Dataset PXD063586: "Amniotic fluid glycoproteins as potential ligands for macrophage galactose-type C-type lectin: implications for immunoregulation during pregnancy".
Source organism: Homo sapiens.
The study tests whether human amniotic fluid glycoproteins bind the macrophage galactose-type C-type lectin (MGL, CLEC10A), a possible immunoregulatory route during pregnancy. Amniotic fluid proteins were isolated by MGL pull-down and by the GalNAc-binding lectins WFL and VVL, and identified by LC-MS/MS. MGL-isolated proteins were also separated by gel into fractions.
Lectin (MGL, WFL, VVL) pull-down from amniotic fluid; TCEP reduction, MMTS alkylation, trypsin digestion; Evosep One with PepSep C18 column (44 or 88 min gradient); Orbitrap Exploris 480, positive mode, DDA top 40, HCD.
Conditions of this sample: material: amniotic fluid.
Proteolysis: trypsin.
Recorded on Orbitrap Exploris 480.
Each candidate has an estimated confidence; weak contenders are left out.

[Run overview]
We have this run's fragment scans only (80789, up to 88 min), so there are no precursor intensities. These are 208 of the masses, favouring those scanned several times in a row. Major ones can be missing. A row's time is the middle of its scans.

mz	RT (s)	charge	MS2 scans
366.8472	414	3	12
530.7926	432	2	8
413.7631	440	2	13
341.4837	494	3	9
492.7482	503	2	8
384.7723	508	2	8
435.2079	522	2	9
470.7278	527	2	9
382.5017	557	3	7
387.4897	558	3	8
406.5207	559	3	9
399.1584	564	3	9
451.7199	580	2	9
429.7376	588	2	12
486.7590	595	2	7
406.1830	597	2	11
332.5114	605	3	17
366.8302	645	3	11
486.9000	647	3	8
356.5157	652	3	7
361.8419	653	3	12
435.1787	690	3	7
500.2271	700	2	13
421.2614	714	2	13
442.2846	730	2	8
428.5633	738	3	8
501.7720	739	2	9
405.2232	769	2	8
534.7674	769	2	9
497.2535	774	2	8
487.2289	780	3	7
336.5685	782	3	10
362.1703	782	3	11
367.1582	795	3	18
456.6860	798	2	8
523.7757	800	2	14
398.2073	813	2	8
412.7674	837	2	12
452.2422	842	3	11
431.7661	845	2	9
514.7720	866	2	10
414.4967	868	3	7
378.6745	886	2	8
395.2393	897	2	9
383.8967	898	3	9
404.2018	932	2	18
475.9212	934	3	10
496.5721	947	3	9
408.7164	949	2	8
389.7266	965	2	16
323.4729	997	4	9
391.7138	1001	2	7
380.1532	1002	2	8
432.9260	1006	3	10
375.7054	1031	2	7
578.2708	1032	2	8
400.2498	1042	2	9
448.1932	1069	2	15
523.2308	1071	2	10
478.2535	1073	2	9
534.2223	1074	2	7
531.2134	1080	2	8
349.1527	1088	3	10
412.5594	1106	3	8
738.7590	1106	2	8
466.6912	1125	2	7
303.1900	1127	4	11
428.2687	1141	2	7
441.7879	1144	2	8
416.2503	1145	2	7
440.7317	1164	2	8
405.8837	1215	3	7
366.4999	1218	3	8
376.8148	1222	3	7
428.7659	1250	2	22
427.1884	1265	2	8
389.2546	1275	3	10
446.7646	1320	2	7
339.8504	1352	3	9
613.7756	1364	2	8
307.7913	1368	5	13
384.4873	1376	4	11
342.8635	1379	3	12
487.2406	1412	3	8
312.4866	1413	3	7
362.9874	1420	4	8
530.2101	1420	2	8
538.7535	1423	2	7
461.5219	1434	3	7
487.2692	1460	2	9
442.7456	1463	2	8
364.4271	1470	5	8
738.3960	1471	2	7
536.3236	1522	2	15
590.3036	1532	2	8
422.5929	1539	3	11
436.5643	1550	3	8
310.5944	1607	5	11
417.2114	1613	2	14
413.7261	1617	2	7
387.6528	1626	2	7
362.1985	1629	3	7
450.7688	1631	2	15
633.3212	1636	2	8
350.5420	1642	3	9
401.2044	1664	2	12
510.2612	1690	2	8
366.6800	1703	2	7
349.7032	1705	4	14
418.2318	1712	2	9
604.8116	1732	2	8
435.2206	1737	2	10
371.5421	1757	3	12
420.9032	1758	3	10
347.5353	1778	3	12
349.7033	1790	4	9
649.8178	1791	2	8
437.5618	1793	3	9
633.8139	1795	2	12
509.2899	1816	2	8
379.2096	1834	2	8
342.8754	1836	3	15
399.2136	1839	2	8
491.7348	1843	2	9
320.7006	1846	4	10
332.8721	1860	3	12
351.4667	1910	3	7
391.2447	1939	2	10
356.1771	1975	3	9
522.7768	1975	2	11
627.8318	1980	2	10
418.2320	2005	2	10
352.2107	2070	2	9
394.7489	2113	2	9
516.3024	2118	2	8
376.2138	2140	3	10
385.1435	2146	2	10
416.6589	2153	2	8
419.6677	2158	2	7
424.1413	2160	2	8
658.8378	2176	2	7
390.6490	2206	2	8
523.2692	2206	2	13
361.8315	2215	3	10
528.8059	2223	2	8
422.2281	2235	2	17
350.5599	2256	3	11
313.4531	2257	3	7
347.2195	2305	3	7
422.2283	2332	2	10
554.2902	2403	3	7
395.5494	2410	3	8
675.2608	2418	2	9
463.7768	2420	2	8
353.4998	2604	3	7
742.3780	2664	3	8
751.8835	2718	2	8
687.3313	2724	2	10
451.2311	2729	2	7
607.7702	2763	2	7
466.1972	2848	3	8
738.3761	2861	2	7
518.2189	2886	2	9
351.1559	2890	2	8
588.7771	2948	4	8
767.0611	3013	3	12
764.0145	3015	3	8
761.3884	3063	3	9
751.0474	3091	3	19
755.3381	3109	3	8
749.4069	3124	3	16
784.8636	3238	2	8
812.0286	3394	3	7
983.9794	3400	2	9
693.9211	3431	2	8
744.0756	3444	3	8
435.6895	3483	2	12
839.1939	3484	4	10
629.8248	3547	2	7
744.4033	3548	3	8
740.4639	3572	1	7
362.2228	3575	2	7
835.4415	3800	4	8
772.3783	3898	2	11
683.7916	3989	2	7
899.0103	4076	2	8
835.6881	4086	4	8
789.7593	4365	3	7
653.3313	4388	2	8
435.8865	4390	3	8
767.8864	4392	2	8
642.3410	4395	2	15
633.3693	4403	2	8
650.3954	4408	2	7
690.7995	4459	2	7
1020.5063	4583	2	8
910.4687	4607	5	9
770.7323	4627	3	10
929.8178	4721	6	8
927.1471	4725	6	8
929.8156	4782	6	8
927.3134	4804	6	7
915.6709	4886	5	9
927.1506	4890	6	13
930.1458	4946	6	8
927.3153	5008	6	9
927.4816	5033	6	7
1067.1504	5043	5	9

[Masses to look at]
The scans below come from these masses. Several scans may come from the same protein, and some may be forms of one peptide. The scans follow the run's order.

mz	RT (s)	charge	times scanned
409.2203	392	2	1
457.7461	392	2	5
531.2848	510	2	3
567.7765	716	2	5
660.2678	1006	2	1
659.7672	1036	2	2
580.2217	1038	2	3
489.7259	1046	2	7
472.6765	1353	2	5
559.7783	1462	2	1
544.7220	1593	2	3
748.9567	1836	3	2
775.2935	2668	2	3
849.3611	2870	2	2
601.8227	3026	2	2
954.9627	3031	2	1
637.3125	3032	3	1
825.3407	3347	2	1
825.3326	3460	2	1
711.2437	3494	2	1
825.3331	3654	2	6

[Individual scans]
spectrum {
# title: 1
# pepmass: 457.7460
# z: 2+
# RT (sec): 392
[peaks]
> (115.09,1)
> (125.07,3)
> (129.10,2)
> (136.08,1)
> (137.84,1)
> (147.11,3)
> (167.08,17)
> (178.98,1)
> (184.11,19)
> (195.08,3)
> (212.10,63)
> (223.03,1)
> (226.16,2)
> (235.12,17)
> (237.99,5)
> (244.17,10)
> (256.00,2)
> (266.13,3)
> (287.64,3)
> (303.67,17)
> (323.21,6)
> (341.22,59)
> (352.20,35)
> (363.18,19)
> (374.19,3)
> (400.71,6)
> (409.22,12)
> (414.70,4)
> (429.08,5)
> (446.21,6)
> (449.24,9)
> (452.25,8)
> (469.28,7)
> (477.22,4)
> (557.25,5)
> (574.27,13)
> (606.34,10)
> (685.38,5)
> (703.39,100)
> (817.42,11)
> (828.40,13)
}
Marked peaks: 147.11 -> y1, 244.17 -> y2, 341.22 -> y3, 469.28 -> y4, 606.34 -> y5, 303.67 -> y5^2, 703.39 -> y6, 352.20 -> y6^2, 409.22 -> y7^2, 212.10 -> b2, 446.21 -> b4, 574.27 -> b5, 287.64 -> b5^2, 129.10 -> y1-18, 226.16 -> y2-18, 323.21 -> y3-18, 452.25 -> y4-17, 400.71 -> y7-17^2, 195.08 -> b2-17, 557.25 -> b5-17, 184.11 -> a2, 449.24 -> prec-17^2, 235.12 -> internal PH, 266.13 -> internal HQ, 363.18 -> internal PHQ, 477.22 -> internal NPHQ
Sequences that fit:
#1 PNPHQPPK (99%)

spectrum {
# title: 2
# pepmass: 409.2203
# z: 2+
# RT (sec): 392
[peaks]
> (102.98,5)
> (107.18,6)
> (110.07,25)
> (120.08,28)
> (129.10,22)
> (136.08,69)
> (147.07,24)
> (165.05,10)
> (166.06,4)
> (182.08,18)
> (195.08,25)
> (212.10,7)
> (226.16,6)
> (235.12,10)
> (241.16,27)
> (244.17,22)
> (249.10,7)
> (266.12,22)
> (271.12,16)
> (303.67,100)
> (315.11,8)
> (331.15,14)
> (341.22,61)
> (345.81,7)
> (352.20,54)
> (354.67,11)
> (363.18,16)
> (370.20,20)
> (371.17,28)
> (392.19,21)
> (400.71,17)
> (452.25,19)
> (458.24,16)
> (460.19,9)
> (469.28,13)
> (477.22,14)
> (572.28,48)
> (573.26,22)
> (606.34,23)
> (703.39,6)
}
Against scan 1, the neutral mass is about 97.05 Da lighter. The peaks in common include that scan's y2, y3, y4, y5, y5^2, y6 and y6^2. Shifted by that mass: scan 1's b5 to 477.22 (b4 here).
Marked peaks: 244.17 -> y2, 341.22 -> y3, 469.28 -> y4, 606.34 -> y5, 303.67 -> y5^2, 703.39 -> y6, 352.20 -> y6^2, 212.10 -> b2, 477.22 -> b4, 129.10 -> y1-18, 226.16 -> y2-18, 452.25 -> y4-17, 195.08 -> b2-17, 331.15 -> b3-18, 460.19 -> b4-17, 400.71 -> prec-17^2, 235.12 -> internal PH, 266.12 -> internal HQ, 363.18 -> internal PHQ, 110.07 -> imm(H)
Sequences that fit:
#1 NPHQPPK (99%)

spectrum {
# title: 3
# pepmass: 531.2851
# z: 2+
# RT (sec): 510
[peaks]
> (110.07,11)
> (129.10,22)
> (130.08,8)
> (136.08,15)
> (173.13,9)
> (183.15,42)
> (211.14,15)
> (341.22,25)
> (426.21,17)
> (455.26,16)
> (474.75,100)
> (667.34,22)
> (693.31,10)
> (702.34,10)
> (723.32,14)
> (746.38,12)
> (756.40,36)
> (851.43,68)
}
Marked peaks: 341.22 -> y3, 455.26 -> y4, 667.34 -> y6, 851.43 -> y8, 426.21 -> y8^2, 474.75 -> y9^2, 211.14 -> b2, 129.10 -> y1-18, 183.15 -> a2
Sequences that fit:
#1 LPPSPN(+0.98)NPPK (95%)

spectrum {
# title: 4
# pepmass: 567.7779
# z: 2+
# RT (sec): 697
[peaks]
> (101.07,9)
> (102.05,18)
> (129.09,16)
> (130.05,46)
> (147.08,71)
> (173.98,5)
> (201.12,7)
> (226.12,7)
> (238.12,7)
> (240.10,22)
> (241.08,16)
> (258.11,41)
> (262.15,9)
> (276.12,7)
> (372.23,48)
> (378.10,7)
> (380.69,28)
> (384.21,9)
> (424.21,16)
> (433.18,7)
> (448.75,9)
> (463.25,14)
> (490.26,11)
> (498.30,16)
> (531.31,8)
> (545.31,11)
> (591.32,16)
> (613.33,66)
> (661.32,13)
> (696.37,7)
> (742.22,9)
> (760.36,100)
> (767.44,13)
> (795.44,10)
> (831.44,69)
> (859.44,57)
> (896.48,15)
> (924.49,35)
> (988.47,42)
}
Marked peaks: 147.08 -> y1, 276.12 -> y2, 498.30 -> b4, 613.33 -> b5, 760.36 -> b6, 380.69 -> b6^2, 859.44 -> b7, 988.47 -> b8, 130.05 -> y1-17, 258.11 -> y2-18, 696.37 -> b6-64, 795.44 -> b7-64, 831.44 -> a7, 378.10 -> internal DDM(+15.99), 101.07 -> imm(Q), 102.05 -> imm(E)
Sequences that fit:
#1 RIIDDM(+15.99)VEQ (99%)

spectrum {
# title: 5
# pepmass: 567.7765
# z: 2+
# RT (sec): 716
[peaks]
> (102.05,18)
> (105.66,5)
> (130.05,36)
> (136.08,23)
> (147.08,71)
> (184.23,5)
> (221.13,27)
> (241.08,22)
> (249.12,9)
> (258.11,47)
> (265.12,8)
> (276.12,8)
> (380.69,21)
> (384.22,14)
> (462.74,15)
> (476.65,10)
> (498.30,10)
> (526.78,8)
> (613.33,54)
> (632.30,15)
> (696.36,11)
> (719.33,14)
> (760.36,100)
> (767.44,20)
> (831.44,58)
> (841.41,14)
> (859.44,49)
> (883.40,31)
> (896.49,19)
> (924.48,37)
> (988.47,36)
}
The same precursor as scan 4 and at about the same time. Recurring here: that scan's b4, b5, b6, b6^2, b7, b8, y1 and y2.
Marked peaks: 147.08 -> y1, 276.12 -> y2, 498.30 -> b4, 613.33 -> b5, 760.36 -> b6, 380.69 -> b6^2, 859.44 -> b7, 988.47 -> b8, 130.05 -> y1-17, 258.11 -> y2-18, 696.36 -> b6-64, 924.48 -> b8-64, 831.44 -> a7, 102.05 -> imm(E)
Sequences that fit:
#1 RIIDDM(+15.99)VEQ (99%)

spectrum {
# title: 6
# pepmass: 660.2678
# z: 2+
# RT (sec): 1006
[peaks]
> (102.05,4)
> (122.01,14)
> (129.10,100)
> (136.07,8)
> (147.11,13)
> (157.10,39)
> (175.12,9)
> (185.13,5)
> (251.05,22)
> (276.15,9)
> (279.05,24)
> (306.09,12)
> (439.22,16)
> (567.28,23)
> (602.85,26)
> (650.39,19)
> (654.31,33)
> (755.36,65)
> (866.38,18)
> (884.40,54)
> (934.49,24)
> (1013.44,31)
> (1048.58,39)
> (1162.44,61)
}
Marked peaks: 147.11 -> y1, 276.15 -> y2, 439.22 -> y3, 567.28 -> y5, 654.31 -> y6, 755.36 -> y7, 884.40 -> y8, 1013.44 -> y9, 1162.44 -> y10, 157.10 -> b2, 306.09 -> b3, 866.38 -> y8-18, 129.10 -> a2, 251.05 -> internal C(+45.99)E-28, 279.05 -> internal C(+45.99)E, 102.05 -> imm(E), 136.07 -> imm(Y)
Sequences that fit:
#1 GVC(+45.99)EETSGAYEK picked at isotope +1 (99%)

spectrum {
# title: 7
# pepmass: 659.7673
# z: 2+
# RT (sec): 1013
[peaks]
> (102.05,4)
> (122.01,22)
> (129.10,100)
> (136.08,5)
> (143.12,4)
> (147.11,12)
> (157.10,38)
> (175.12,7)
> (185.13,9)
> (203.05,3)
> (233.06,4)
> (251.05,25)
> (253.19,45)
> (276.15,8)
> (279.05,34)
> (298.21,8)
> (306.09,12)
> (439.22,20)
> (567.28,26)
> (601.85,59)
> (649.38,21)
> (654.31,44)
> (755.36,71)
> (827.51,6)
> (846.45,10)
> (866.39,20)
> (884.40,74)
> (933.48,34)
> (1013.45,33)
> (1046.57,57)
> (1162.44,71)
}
Marked peaks: 147.11 -> y1, 276.15 -> y2, 439.22 -> y3, 567.28 -> y5, 654.31 -> y6, 755.36 -> y7, 884.40 -> y8, 1013.45 -> y9, 1162.44 -> y10, 157.10 -> b2, 306.09 -> b3, 866.39 -> y8-18, 129.10 -> a2, 251.05 -> internal C(+45.99)E-28, 279.05 -> internal C(+45.99)E, 102.05 -> imm(E), 136.08 -> imm(Y)
Sequences that fit:
#1 GVC(+45.99)EETSGAYEK (99%)

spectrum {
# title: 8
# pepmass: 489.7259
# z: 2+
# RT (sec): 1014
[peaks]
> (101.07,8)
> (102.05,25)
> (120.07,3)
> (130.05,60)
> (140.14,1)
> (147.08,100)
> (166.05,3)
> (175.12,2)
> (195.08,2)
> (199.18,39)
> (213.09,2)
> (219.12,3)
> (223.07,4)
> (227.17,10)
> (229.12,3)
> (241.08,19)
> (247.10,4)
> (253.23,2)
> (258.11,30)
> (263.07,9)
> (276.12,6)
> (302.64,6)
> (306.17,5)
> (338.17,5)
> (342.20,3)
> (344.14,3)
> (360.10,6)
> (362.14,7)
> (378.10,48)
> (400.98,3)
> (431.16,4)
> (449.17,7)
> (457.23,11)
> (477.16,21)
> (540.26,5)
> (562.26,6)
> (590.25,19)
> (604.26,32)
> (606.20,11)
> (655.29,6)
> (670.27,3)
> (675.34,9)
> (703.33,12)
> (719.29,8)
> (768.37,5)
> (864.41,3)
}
Against scan 5, this peptide measures about 156.10 Da lighter. Recurring here: scan 5's y1 and y2. Moved by the same mass: scan 5's b4 to 342.20 (b3 here), b5 to 457.23 (b4 here), b6 to 604.26 (b5 here), b7 to 703.33 (b6 here).
Marked peaks: 147.08 -> y1, 276.12 -> y2, 227.17 -> b2, 342.20 -> b3, 457.23 -> b4, 604.26 -> b5, 703.33 -> b6, 130.05 -> y1-17, 258.11 -> y2-18, 540.26 -> b5-64, 199.18 -> a2, 675.34 -> a6, 229.12 -> internal ID, 263.07 -> internal DM(+15.99), 362.14 -> internal DM(+15.99)V, 378.10 -> internal DDM(+15.99), 477.16 -> internal DDM(+15.99)V, 101.07 -> imm(Q), 102.05 -> imm(E)
Sequences that fit:
#1 IIDDM(+15.99)VEQ (99%)

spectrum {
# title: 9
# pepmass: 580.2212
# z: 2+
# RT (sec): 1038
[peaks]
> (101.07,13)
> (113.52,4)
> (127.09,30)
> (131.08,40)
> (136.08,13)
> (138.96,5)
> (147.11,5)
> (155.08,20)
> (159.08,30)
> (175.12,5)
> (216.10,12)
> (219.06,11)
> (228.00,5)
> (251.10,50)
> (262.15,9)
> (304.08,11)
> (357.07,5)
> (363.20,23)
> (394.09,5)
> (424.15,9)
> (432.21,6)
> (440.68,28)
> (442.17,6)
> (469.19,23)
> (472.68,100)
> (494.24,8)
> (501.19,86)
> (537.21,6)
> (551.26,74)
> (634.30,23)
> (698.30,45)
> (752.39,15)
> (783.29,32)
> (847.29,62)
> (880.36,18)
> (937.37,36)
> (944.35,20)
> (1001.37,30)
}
Marked peaks: 175.12 -> y1, 262.15 -> y2, 363.20 -> y3, 494.24 -> y4, 551.26 -> y5, 698.30 -> y6, 847.29 -> y7, 424.15 -> y7^2, 944.35 -> y8, 472.68 -> y8^2, 1001.37 -> y9, 501.19 -> y9^2, 159.08 -> b2, 216.10 -> b3, 634.30 -> y6-64, 783.29 -> y7-64, 440.68 -> y8-64^2, 937.37 -> y9-64, 469.19 -> y9-64^2, 131.08 -> a2, 127.09 -> internal GP-28, 155.08 -> internal GP, 304.08 -> internal GPC(+45.99), 394.09 -> internal PC(+45.99)M(+15.99)
Sequences that fit:
#1 SAGPC(+45.99)M(+15.99)GMTSR (99%)

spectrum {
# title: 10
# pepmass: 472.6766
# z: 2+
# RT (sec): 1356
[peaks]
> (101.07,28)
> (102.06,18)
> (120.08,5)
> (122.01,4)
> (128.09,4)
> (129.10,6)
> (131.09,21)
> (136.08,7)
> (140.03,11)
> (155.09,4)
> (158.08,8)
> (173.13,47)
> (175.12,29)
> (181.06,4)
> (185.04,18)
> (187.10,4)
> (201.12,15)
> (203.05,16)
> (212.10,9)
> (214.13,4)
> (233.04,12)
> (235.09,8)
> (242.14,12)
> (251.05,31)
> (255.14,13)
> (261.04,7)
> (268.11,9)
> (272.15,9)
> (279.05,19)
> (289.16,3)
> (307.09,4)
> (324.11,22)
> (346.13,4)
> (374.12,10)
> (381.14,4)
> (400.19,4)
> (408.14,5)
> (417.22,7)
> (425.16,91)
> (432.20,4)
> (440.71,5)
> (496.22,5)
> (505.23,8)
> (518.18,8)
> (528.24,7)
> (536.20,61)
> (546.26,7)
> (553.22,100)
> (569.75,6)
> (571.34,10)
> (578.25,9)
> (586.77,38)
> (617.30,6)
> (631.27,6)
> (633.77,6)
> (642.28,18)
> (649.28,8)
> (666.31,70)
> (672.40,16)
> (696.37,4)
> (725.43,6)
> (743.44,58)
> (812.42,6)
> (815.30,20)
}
Marked peaks: 175.12 -> y1, 324.11 -> y2, 425.16 -> y3, 553.22 -> y4, 666.31 -> y5, 815.30 -> y6, 279.05 -> b2, 307.09 -> y2-17, 408.14 -> y3-17, 536.20 -> y4-17, 268.11 -> y4-18^2, 649.28 -> y5-17, 261.04 -> b2-18, 374.12 -> b3-18, 251.05 -> a2, 101.07 -> imm(Q)
Sequences that fit:
#1 EC(+45.99)LQTC(+45.99)R (99%)

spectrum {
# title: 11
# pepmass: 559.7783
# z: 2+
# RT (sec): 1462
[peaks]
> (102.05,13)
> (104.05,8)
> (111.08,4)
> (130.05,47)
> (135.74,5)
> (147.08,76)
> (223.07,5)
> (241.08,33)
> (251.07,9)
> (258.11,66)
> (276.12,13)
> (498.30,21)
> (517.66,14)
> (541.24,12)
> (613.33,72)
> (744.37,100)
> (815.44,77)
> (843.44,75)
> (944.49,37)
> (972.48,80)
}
Compared with scan 5, the neutral mass is about 16.00 Da lighter. Recurring here: that scan's b4, b5, y1 and y2. Moved by the same mass: scan 5's b6 to 744.37, b7 to 843.44, b8 to 972.48.
Marked peaks: 147.08 -> y1, 276.12 -> y2, 498.30 -> b4, 613.33 -> b5, 744.37 -> b6, 843.44 -> b7, 972.48 -> b8, 130.05 -> y1-17, 258.11 -> y2-18, 815.44 -> a7, 944.49 -> a8, 102.05 -> imm(E), 104.05 -> imm(M)
Sequences that fit:
#1 RIIDDMVEQ (99%)

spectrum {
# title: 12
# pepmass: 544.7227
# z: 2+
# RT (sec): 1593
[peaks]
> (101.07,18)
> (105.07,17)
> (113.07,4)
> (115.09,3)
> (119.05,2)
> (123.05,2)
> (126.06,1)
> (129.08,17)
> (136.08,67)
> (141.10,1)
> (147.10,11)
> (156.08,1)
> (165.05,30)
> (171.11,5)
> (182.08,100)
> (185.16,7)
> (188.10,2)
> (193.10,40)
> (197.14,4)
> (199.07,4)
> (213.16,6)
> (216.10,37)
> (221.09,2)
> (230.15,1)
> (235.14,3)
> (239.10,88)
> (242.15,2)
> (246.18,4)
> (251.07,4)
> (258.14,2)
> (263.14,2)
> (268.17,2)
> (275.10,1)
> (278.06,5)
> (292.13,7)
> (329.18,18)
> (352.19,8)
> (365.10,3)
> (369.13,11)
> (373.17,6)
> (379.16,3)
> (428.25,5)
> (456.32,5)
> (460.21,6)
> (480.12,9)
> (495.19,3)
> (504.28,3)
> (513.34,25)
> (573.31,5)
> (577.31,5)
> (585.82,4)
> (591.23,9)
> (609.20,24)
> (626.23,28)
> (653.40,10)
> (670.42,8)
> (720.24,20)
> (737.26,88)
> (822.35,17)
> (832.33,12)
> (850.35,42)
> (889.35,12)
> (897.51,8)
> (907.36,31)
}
Marked peaks: 182.08 -> y1, 239.10 -> y2, 352.19 -> y3, 258.14 -> b2, 373.17 -> b3, 460.21 -> b4, 609.20 -> b5, 737.26 -> b6, 369.13 -> b6^2, 850.35 -> b7, 907.36 -> b8, 221.09 -> y2-18, 720.24 -> b6-17, 832.33 -> b7-18, 889.35 -> b8-18, 230.15 -> a2, 822.35 -> a7, 171.11 -> internal LG, 242.15 -> internal QL, 278.06 -> internal C(+45.99)Q, 365.10 -> internal SC(+45.99)Q, 480.12 -> internal DSC(+45.99)Q, 101.07 -> imm(Q), 136.08 -> imm(Y)
Sequences that fit:
#1 KEDSC(+45.99)QLGY (99%)

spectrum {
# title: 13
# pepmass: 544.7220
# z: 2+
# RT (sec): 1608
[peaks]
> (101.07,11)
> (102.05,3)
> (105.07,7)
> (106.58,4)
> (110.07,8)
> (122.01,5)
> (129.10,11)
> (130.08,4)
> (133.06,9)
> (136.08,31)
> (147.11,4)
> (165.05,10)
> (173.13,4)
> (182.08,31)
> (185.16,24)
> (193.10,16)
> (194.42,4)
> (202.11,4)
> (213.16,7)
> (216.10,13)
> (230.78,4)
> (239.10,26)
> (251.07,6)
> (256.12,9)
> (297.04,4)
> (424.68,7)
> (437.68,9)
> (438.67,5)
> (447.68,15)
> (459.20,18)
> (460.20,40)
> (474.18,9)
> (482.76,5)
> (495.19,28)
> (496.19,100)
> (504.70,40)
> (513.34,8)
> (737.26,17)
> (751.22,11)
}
The same precursor as scan 12 and at about the same time. Recurring here: scan 12's b4, b6, y1 and y2.
Marked peaks: 182.08 -> y1, 239.10 -> y2, 460.20 -> b4, 737.26 -> b6, 101.07 -> imm(Q), 136.08 -> imm(Y)
Sequences that fit:
#1 KEDSC(+45.99)QLGY (98%)

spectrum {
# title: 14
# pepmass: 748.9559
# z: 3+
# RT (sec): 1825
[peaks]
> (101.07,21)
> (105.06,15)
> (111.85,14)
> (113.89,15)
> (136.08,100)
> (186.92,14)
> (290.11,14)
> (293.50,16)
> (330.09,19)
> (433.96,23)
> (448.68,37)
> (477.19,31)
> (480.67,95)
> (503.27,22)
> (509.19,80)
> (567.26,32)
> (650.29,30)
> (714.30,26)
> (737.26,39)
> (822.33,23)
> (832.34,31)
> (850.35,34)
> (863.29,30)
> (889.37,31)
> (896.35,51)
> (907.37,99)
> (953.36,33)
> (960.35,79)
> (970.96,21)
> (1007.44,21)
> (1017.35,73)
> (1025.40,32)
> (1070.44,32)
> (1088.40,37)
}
Compared with scan 12, the neutral mass is about 1156.42 Da heavier. Recurring here: that scan's b6, b7 and b8.
Marked peaks: 567.26 -> y5, 714.30 -> y6, 863.29 -> y7, 960.35 -> y8, 480.67 -> y8^2, 509.19 -> y9^2, 1088.40 -> y10, 737.26 -> b6, 850.35 -> b7, 907.37 -> b8, 1070.44 -> b9, 896.35 -> y8-64, 448.68 -> y8-64^2, 477.19 -> y9-64^2, 832.34 -> b7-18, 889.37 -> b8-18, 101.07 -> imm(Q), 136.08 -> imm(Y)
Sequences that fit:
#1 KEDSC(+45.99)QLGYSAGPC(+45.99)M(+15.99)GM(+15.99)TSR (99%)

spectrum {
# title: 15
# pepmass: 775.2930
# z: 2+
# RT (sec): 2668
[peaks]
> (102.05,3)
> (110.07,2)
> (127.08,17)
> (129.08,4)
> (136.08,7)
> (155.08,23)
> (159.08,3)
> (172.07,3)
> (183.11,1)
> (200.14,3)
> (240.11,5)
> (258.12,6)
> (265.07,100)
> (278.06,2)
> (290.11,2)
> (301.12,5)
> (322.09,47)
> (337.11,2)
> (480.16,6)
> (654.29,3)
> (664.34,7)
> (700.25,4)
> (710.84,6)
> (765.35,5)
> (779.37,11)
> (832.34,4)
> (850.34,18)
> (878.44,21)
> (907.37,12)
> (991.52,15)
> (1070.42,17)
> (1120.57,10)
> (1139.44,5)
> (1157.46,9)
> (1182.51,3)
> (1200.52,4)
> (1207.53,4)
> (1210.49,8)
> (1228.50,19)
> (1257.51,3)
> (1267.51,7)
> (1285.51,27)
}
Relative to scan 12, this peptide measures about 461.14 Da heavier. Shared peaks include scan 12's b7 and b8. Moved by the same mass: scan 12's y2 to 700.25 (y7 here).
Marked peaks: 265.07 -> y2, 322.09 -> y3, 480.16 -> y5, 700.25 -> y7, 850.34 -> b7, 907.37 -> b8, 1070.42 -> b9, 1157.46 -> b10, 1228.50 -> b11, 1285.51 -> b12, 832.34 -> b7-18, 1139.44 -> b10-18, 1210.49 -> b11-18, 1267.51 -> b12-18, 278.06 -> internal C(+45.99)Q, 136.08 -> imm(Y)
Sequences that fit:
#1 KEDSC(+45.99)QLGYSAGPC(+45.99) (90%)

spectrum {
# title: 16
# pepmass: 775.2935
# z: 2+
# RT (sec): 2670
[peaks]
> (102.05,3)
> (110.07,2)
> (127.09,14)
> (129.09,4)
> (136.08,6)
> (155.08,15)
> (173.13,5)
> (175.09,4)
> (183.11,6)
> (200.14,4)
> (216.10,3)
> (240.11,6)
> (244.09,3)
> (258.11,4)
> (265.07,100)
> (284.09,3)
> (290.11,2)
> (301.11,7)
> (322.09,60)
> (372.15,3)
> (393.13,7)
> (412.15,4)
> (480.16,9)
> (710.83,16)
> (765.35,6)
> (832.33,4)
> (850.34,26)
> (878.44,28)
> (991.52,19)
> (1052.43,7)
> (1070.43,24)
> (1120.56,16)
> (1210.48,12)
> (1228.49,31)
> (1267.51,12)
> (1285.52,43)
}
The same precursor as scan 15 and at about the same time. Shared peaks include that scan's b7, b9, b11, b12, y2, y3 and y5.
Marked peaks: 265.07 -> y2, 322.09 -> y3, 393.13 -> y4, 480.16 -> y5, 850.34 -> b7, 1070.43 -> b9, 1228.49 -> b11, 1285.52 -> b12, 832.33 -> b7-18, 1052.43 -> b9-18, 1210.48 -> b11-18, 1267.51 -> b12-18, 127.09 -> internal GP-28, 155.08 -> internal GP, 216.10 -> internal SAG, 136.08 -> imm(Y)
Sequences that fit:
#1 KEDSC(+45.99)QLGYSAGPC(+45.99) (90%)

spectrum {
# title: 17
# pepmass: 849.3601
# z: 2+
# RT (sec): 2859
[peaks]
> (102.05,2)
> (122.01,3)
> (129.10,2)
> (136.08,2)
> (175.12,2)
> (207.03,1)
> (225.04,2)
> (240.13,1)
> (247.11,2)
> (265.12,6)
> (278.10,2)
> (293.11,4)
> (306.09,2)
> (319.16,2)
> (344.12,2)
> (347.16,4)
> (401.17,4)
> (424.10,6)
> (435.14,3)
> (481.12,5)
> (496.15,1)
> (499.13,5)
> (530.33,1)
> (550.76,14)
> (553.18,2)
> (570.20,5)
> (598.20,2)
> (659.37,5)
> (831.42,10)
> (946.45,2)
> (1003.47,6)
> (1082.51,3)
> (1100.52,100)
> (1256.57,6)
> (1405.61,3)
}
Marked peaks: 175.12 -> y1, 530.33 -> y4, 659.37 -> y5, 831.42 -> y7, 946.45 -> y8, 1003.47 -> y9, 1100.52 -> y10, 550.76 -> y10^2, 1405.61 -> y13, 293.11 -> b2, 499.13 -> b4, 598.20 -> b5, 1082.51 -> y10-18, 424.10 -> b3-18, 481.12 -> b4-18, 102.05 -> a1, 265.12 -> a2, 570.20 -> a5, 207.03 -> internal C(+45.99)G, 306.09 -> internal C(+45.99)GV, 136.08 -> imm(Y)
Sequences that fit:
#1 EYC(+45.99)GVPGDGDEELLR (99%)

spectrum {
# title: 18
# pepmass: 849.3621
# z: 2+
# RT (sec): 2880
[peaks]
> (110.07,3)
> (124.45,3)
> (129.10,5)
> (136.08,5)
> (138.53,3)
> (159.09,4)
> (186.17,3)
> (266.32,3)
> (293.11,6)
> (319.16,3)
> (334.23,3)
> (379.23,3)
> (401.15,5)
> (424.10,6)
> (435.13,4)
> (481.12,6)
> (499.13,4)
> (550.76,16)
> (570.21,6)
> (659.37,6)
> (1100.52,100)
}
The same precursor as scan 17 and at about the same time. The peaks in common include that scan's b2, b4, y5, y10 and y10^2.
Marked peaks: 659.37 -> y5, 1100.52 -> y10, 550.76 -> y10^2, 293.11 -> b2, 499.13 -> b4, 424.10 -> b3-18, 481.12 -> b4-18, 136.08 -> imm(Y)
Sequences that fit:
#1 EYC(+45.99)GVPGDGDEELLR (90%)

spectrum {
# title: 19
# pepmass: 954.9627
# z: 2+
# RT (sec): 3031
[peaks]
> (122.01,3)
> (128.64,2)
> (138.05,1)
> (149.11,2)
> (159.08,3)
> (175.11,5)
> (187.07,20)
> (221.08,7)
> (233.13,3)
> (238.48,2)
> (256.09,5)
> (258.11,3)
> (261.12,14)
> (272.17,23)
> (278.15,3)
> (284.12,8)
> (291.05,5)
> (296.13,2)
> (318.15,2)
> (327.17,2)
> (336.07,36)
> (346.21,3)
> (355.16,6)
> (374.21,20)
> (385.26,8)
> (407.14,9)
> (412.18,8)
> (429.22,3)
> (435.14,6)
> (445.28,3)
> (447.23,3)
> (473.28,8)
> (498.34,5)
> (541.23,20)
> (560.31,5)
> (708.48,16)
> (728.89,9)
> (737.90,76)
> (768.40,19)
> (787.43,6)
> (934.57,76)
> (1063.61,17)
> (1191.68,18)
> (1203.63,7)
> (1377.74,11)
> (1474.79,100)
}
Marked peaks: 272.17 -> y2, 385.26 -> y3, 498.34 -> y4, 708.48 -> y6, 934.57 -> y8, 1063.61 -> y9, 1191.68 -> y10, 1377.74 -> y12, 1474.79 -> y13, 737.90 -> y13^2, 787.43 -> y14^2, 187.07 -> b2, 336.07 -> b3, 435.14 -> b4, 728.89 -> y13-18^2, 159.08 -> a2, 407.14 -> a4, 258.11 -> internal EQ, 284.12 -> internal PGE, 355.16 -> internal QEP, 412.18 -> internal PGEQ
Sequences that fit:
#1 GEC(+45.99)VPGEQEPEPILIPR (99%)

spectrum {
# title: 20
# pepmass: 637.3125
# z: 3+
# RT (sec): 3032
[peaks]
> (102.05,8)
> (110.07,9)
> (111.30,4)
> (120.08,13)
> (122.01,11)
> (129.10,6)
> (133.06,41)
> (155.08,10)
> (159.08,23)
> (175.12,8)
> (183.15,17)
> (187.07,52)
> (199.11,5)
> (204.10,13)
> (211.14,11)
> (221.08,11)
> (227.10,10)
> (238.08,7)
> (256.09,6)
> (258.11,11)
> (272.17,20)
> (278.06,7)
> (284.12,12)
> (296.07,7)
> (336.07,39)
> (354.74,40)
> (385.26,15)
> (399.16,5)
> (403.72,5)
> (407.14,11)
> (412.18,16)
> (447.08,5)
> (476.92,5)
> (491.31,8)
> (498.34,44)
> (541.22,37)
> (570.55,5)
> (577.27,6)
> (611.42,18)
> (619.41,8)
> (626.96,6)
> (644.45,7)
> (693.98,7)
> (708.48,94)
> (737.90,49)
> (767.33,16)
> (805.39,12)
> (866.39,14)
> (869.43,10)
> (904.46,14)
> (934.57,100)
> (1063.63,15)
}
Marked peaks: 175.12 -> y1, 272.17 -> y2, 385.26 -> y3, 498.34 -> y4, 611.42 -> y5, 708.48 -> y6, 934.57 -> y8, 737.90 -> y13^2, 187.07 -> b2, 336.07 -> b3, 159.08 -> a2, 155.08 -> internal PG, 199.11 -> internal EP-28, 227.10 -> internal EP, 258.11 -> internal EQ, 284.12 -> internal PGE, 412.18 -> internal PGEQ, 541.22 -> internal PGEQE, 102.05 -> imm(E)
Sequences that fit:
#1 GEC(+45.99)VPGEQEPEPILIPR picked at isotope +1 (99%)

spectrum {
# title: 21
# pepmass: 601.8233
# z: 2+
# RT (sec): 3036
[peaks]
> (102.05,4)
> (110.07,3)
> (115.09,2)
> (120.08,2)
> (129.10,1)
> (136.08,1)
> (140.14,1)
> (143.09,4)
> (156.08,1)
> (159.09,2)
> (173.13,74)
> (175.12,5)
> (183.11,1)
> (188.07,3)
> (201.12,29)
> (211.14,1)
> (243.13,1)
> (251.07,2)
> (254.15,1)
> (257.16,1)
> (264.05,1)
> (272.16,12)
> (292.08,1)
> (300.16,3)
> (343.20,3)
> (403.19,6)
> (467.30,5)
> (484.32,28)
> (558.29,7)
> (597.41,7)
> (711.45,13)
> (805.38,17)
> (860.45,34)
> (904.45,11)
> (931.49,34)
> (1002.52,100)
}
Marked peaks: 175.12 -> y1, 484.32 -> y4, 597.41 -> y5, 711.45 -> y6, 860.45 -> y7, 931.49 -> y8, 1002.52 -> y9, 201.12 -> b2, 272.16 -> b3, 343.20 -> b4, 257.16 -> y2-17, 467.30 -> y4-17, 183.11 -> b2-18, 254.15 -> b3-18, 173.13 -> a2, 211.14 -> internal LP, 264.05 -> internal C(+45.99)N, 292.08 -> internal AAC(+45.99)
Sequences that fit:
#1 TVAAC(+45.99)NLPIVR (99%)

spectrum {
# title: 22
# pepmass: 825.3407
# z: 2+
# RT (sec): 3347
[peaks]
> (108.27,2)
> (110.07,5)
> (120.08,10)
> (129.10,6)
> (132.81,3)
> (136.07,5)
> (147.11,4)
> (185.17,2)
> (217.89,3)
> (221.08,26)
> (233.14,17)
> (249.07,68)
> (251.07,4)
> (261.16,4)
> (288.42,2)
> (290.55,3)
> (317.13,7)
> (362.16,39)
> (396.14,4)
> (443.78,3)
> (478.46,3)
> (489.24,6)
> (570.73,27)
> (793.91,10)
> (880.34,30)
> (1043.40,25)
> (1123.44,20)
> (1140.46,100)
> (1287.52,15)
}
Marked peaks: 147.11 -> y1, 261.16 -> y2, 489.24 -> y5, 880.34 -> y9, 1043.40 -> y10, 1140.46 -> y11, 570.73 -> y11^2, 1287.52 -> y12, 249.07 -> b2, 362.16 -> b3, 129.10 -> y1-18, 1123.44 -> y11-17, 221.08 -> a2, 120.08 -> imm(F), 136.07 -> imm(Y)
Sequences that fit:
#1 C(+45.99)VLFPYGGC(+45.99)QGNGNK picked at isotope +1 (99%)

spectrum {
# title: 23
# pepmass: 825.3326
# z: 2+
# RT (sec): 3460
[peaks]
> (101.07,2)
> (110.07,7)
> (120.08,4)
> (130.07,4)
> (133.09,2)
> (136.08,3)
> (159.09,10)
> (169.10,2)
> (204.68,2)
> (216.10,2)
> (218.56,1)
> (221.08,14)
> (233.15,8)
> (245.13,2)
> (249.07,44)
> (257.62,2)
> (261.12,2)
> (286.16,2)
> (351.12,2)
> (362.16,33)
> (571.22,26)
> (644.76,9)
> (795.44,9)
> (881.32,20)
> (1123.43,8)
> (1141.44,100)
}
Marked peaks: 881.32 -> y9, 1141.44 -> y11, 571.22 -> y11^2, 644.76 -> y12^2, 249.07 -> b2, 362.16 -> b3, 221.08 -> a2, 245.13 -> internal FP, 261.12 -> internal PY, 101.07 -> imm(Q), 120.08 -> imm(F), 136.08 -> imm(Y)
Sequences that fit:
#1 C(+45.99)VLFPYGGC(+45.99)QGN(+0.98)GNK (65%)
#2 C(+45.99)VLFPYGGC(+45.99)QGNGN(+0.98)K (20%)
#3 C(+45.99)VLFPYGGC(+45.99)Q(+0.98)GNGNK (5%)
Localization is not certain.

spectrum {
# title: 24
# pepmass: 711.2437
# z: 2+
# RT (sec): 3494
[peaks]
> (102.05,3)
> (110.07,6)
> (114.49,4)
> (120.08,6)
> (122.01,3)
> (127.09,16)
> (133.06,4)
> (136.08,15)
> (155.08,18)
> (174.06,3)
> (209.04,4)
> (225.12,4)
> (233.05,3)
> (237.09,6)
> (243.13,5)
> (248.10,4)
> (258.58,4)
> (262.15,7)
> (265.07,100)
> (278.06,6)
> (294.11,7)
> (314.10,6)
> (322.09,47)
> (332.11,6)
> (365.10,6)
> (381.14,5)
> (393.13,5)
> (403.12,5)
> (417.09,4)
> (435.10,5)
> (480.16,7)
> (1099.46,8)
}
Compared with scan 15, the neutral mass is about 128.10 Da lighter. The peaks in common include scan 15's y2, y3 and y5.
Marked peaks: 265.07 -> y2, 322.09 -> y3, 393.13 -> y4, 480.16 -> y5, 332.11 -> b3, 314.10 -> b3-18, 127.09 -> internal GP-28, 155.08 -> internal GP, 278.06 -> internal C(+45.99)Q, 365.10 -> internal SC(+45.99)Q, 136.08 -> imm(Y)
Sequences that fit:
#1 EDSC(+45.99)QLGYSAGPC(+45.99) (85%)

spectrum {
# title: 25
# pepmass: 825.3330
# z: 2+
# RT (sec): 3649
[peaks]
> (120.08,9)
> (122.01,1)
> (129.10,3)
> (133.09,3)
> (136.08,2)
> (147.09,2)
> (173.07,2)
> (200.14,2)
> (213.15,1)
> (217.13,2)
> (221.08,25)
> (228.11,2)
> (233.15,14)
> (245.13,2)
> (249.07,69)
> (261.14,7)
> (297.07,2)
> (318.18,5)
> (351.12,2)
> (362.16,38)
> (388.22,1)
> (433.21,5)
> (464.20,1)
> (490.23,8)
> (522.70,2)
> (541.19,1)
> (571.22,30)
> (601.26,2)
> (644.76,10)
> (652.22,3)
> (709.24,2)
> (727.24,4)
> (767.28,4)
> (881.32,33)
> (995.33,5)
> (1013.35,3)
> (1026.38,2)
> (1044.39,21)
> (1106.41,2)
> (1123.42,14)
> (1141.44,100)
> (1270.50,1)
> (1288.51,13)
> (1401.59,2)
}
Marked peaks: 318.18 -> y3, 433.21 -> y4, 490.23 -> y5, 767.28 -> y7, 881.32 -> y9, 1044.39 -> y10, 522.70 -> y10^2, 1141.44 -> y11, 571.22 -> y11^2, 1288.51 -> y12, 644.76 -> y12^2, 1401.59 -> y13, 249.07 -> b2, 362.16 -> b3, 129.10 -> y1-18, 601.26 -> y6-17, 122.01 -> a1, 221.08 -> a2, 217.13 -> internal FP-28, 245.13 -> internal FP, 652.22 -> internal PYGGC(+45.99)Q, 120.08 -> imm(F), 136.08 -> imm(Y)
Sequences that fit:
#1 C(+45.99)VLFPYGGC(+45.99)QGN(+0.98)GNK (98%)

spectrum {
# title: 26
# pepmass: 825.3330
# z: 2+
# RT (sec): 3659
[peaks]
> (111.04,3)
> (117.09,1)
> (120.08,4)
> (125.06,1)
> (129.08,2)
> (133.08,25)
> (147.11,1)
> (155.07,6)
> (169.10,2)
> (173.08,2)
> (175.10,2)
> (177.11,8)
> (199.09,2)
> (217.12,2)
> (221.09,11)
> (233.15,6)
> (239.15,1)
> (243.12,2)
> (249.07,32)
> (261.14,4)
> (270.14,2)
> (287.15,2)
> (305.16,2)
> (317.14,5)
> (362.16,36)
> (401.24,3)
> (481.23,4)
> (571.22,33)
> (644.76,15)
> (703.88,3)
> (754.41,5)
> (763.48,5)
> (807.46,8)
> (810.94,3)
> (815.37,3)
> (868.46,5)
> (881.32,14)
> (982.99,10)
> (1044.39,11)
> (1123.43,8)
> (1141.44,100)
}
The same precursor as scan 25 and at about the same time. The peaks in common include scan 25's b2, b3, y9, y10, y11, y11^2 and y12^2.
Marked peaks: 147.11 -> y1, 881.32 -> y9, 1044.39 -> y10, 1141.44 -> y11, 571.22 -> y11^2, 644.76 -> y12^2, 249.07 -> b2, 362.16 -> b3, 120.08 -> imm(F)
Sequences that fit:
#1 C(+45.99)VLFPYGGC(+45.99)QGN(+0.98)GNK (60%)
#2 C(+45.99)VLFPYGGC(+45.99)QGNGN(+0.98)K (20%)
#3 C(+45.99)VLFPYGGC(+45.99)Q(+0.98)GNGNK (5%)
Localization is not certain.

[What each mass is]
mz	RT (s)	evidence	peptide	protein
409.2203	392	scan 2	NPHQPPK	MUC7
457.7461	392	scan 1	PNPHQPPK	MUC7
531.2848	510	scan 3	LPPSPN(+0.98)NPPK	MUC7
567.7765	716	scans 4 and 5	RIIDDM(+15.99)VEQ	MUC7
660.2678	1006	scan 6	GVC(+45.99)EETSGAYEK picked at isotope +1	AMBP
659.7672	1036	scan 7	GVC(+45.99)EETSGAYEK	AMBP
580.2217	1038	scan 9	SAGPC(+45.99)M(+15.99)GMTSR	AMBP
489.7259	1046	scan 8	IIDDM(+15.99)VEQ	MUC7
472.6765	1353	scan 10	EC(+45.99)LQTC(+45.99)R	AMBP
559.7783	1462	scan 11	RIIDDMVEQ	MUC7
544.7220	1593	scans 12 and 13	KEDSC(+45.99)QLGY	AMBP
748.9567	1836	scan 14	KEDSC(+45.99)QLGYSAGPC(+45.99)M(+15.99)GM(+15.99)TSR	AMBP
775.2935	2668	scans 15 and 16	KEDSC(+45.99)QLGYSAGPC(+45.99)	AMBP
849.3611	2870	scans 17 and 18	EYC(+45.99)GVPGDGDEELLR	AMBP
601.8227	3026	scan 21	TVAAC(+45.99)NLPIVR	AMBP
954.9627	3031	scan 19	GEC(+45.99)VPGEQEPEPILIPR	AMBP
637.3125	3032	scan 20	GEC(+45.99)VPGEQEPEPILIPR picked at isotope +1	AMBP
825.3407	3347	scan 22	C(+45.99)VLFPYGGC(+45.99)QGNGNK picked at isotope +1	AMBP
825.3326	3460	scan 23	C(+45.99)VLFPYGGC(+45.99)QGN(+0.98)GNK (site uncertain)	AMBP
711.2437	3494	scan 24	EDSC(+45.99)QLGYSAGPC(+45.99)	AMBP
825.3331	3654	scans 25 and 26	C(+45.99)VLFPYGGC(+45.99)QGN(+0.98)GNK	AMBP

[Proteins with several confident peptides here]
- Scans 1, 2, 3, 4, 5, 8 and 11: 5 peptides of Mucin-7 (MUC7, Q8TAX7). These scans cover residues 74-83, 85-92 and 369-377 of its 377 residues.
- Scans 6, 7, 9, 10, 12, 13, 14, 15, 16, 17, 18, 19, 20, 21, 22, 23, 24, 25 and 26: 11 peptides of Protein AMBP (AMBP, P02760). These scans cover residues 89-100, 186-202, 227-246, 276-293, 312-326 and 335-349 of its 352 residues.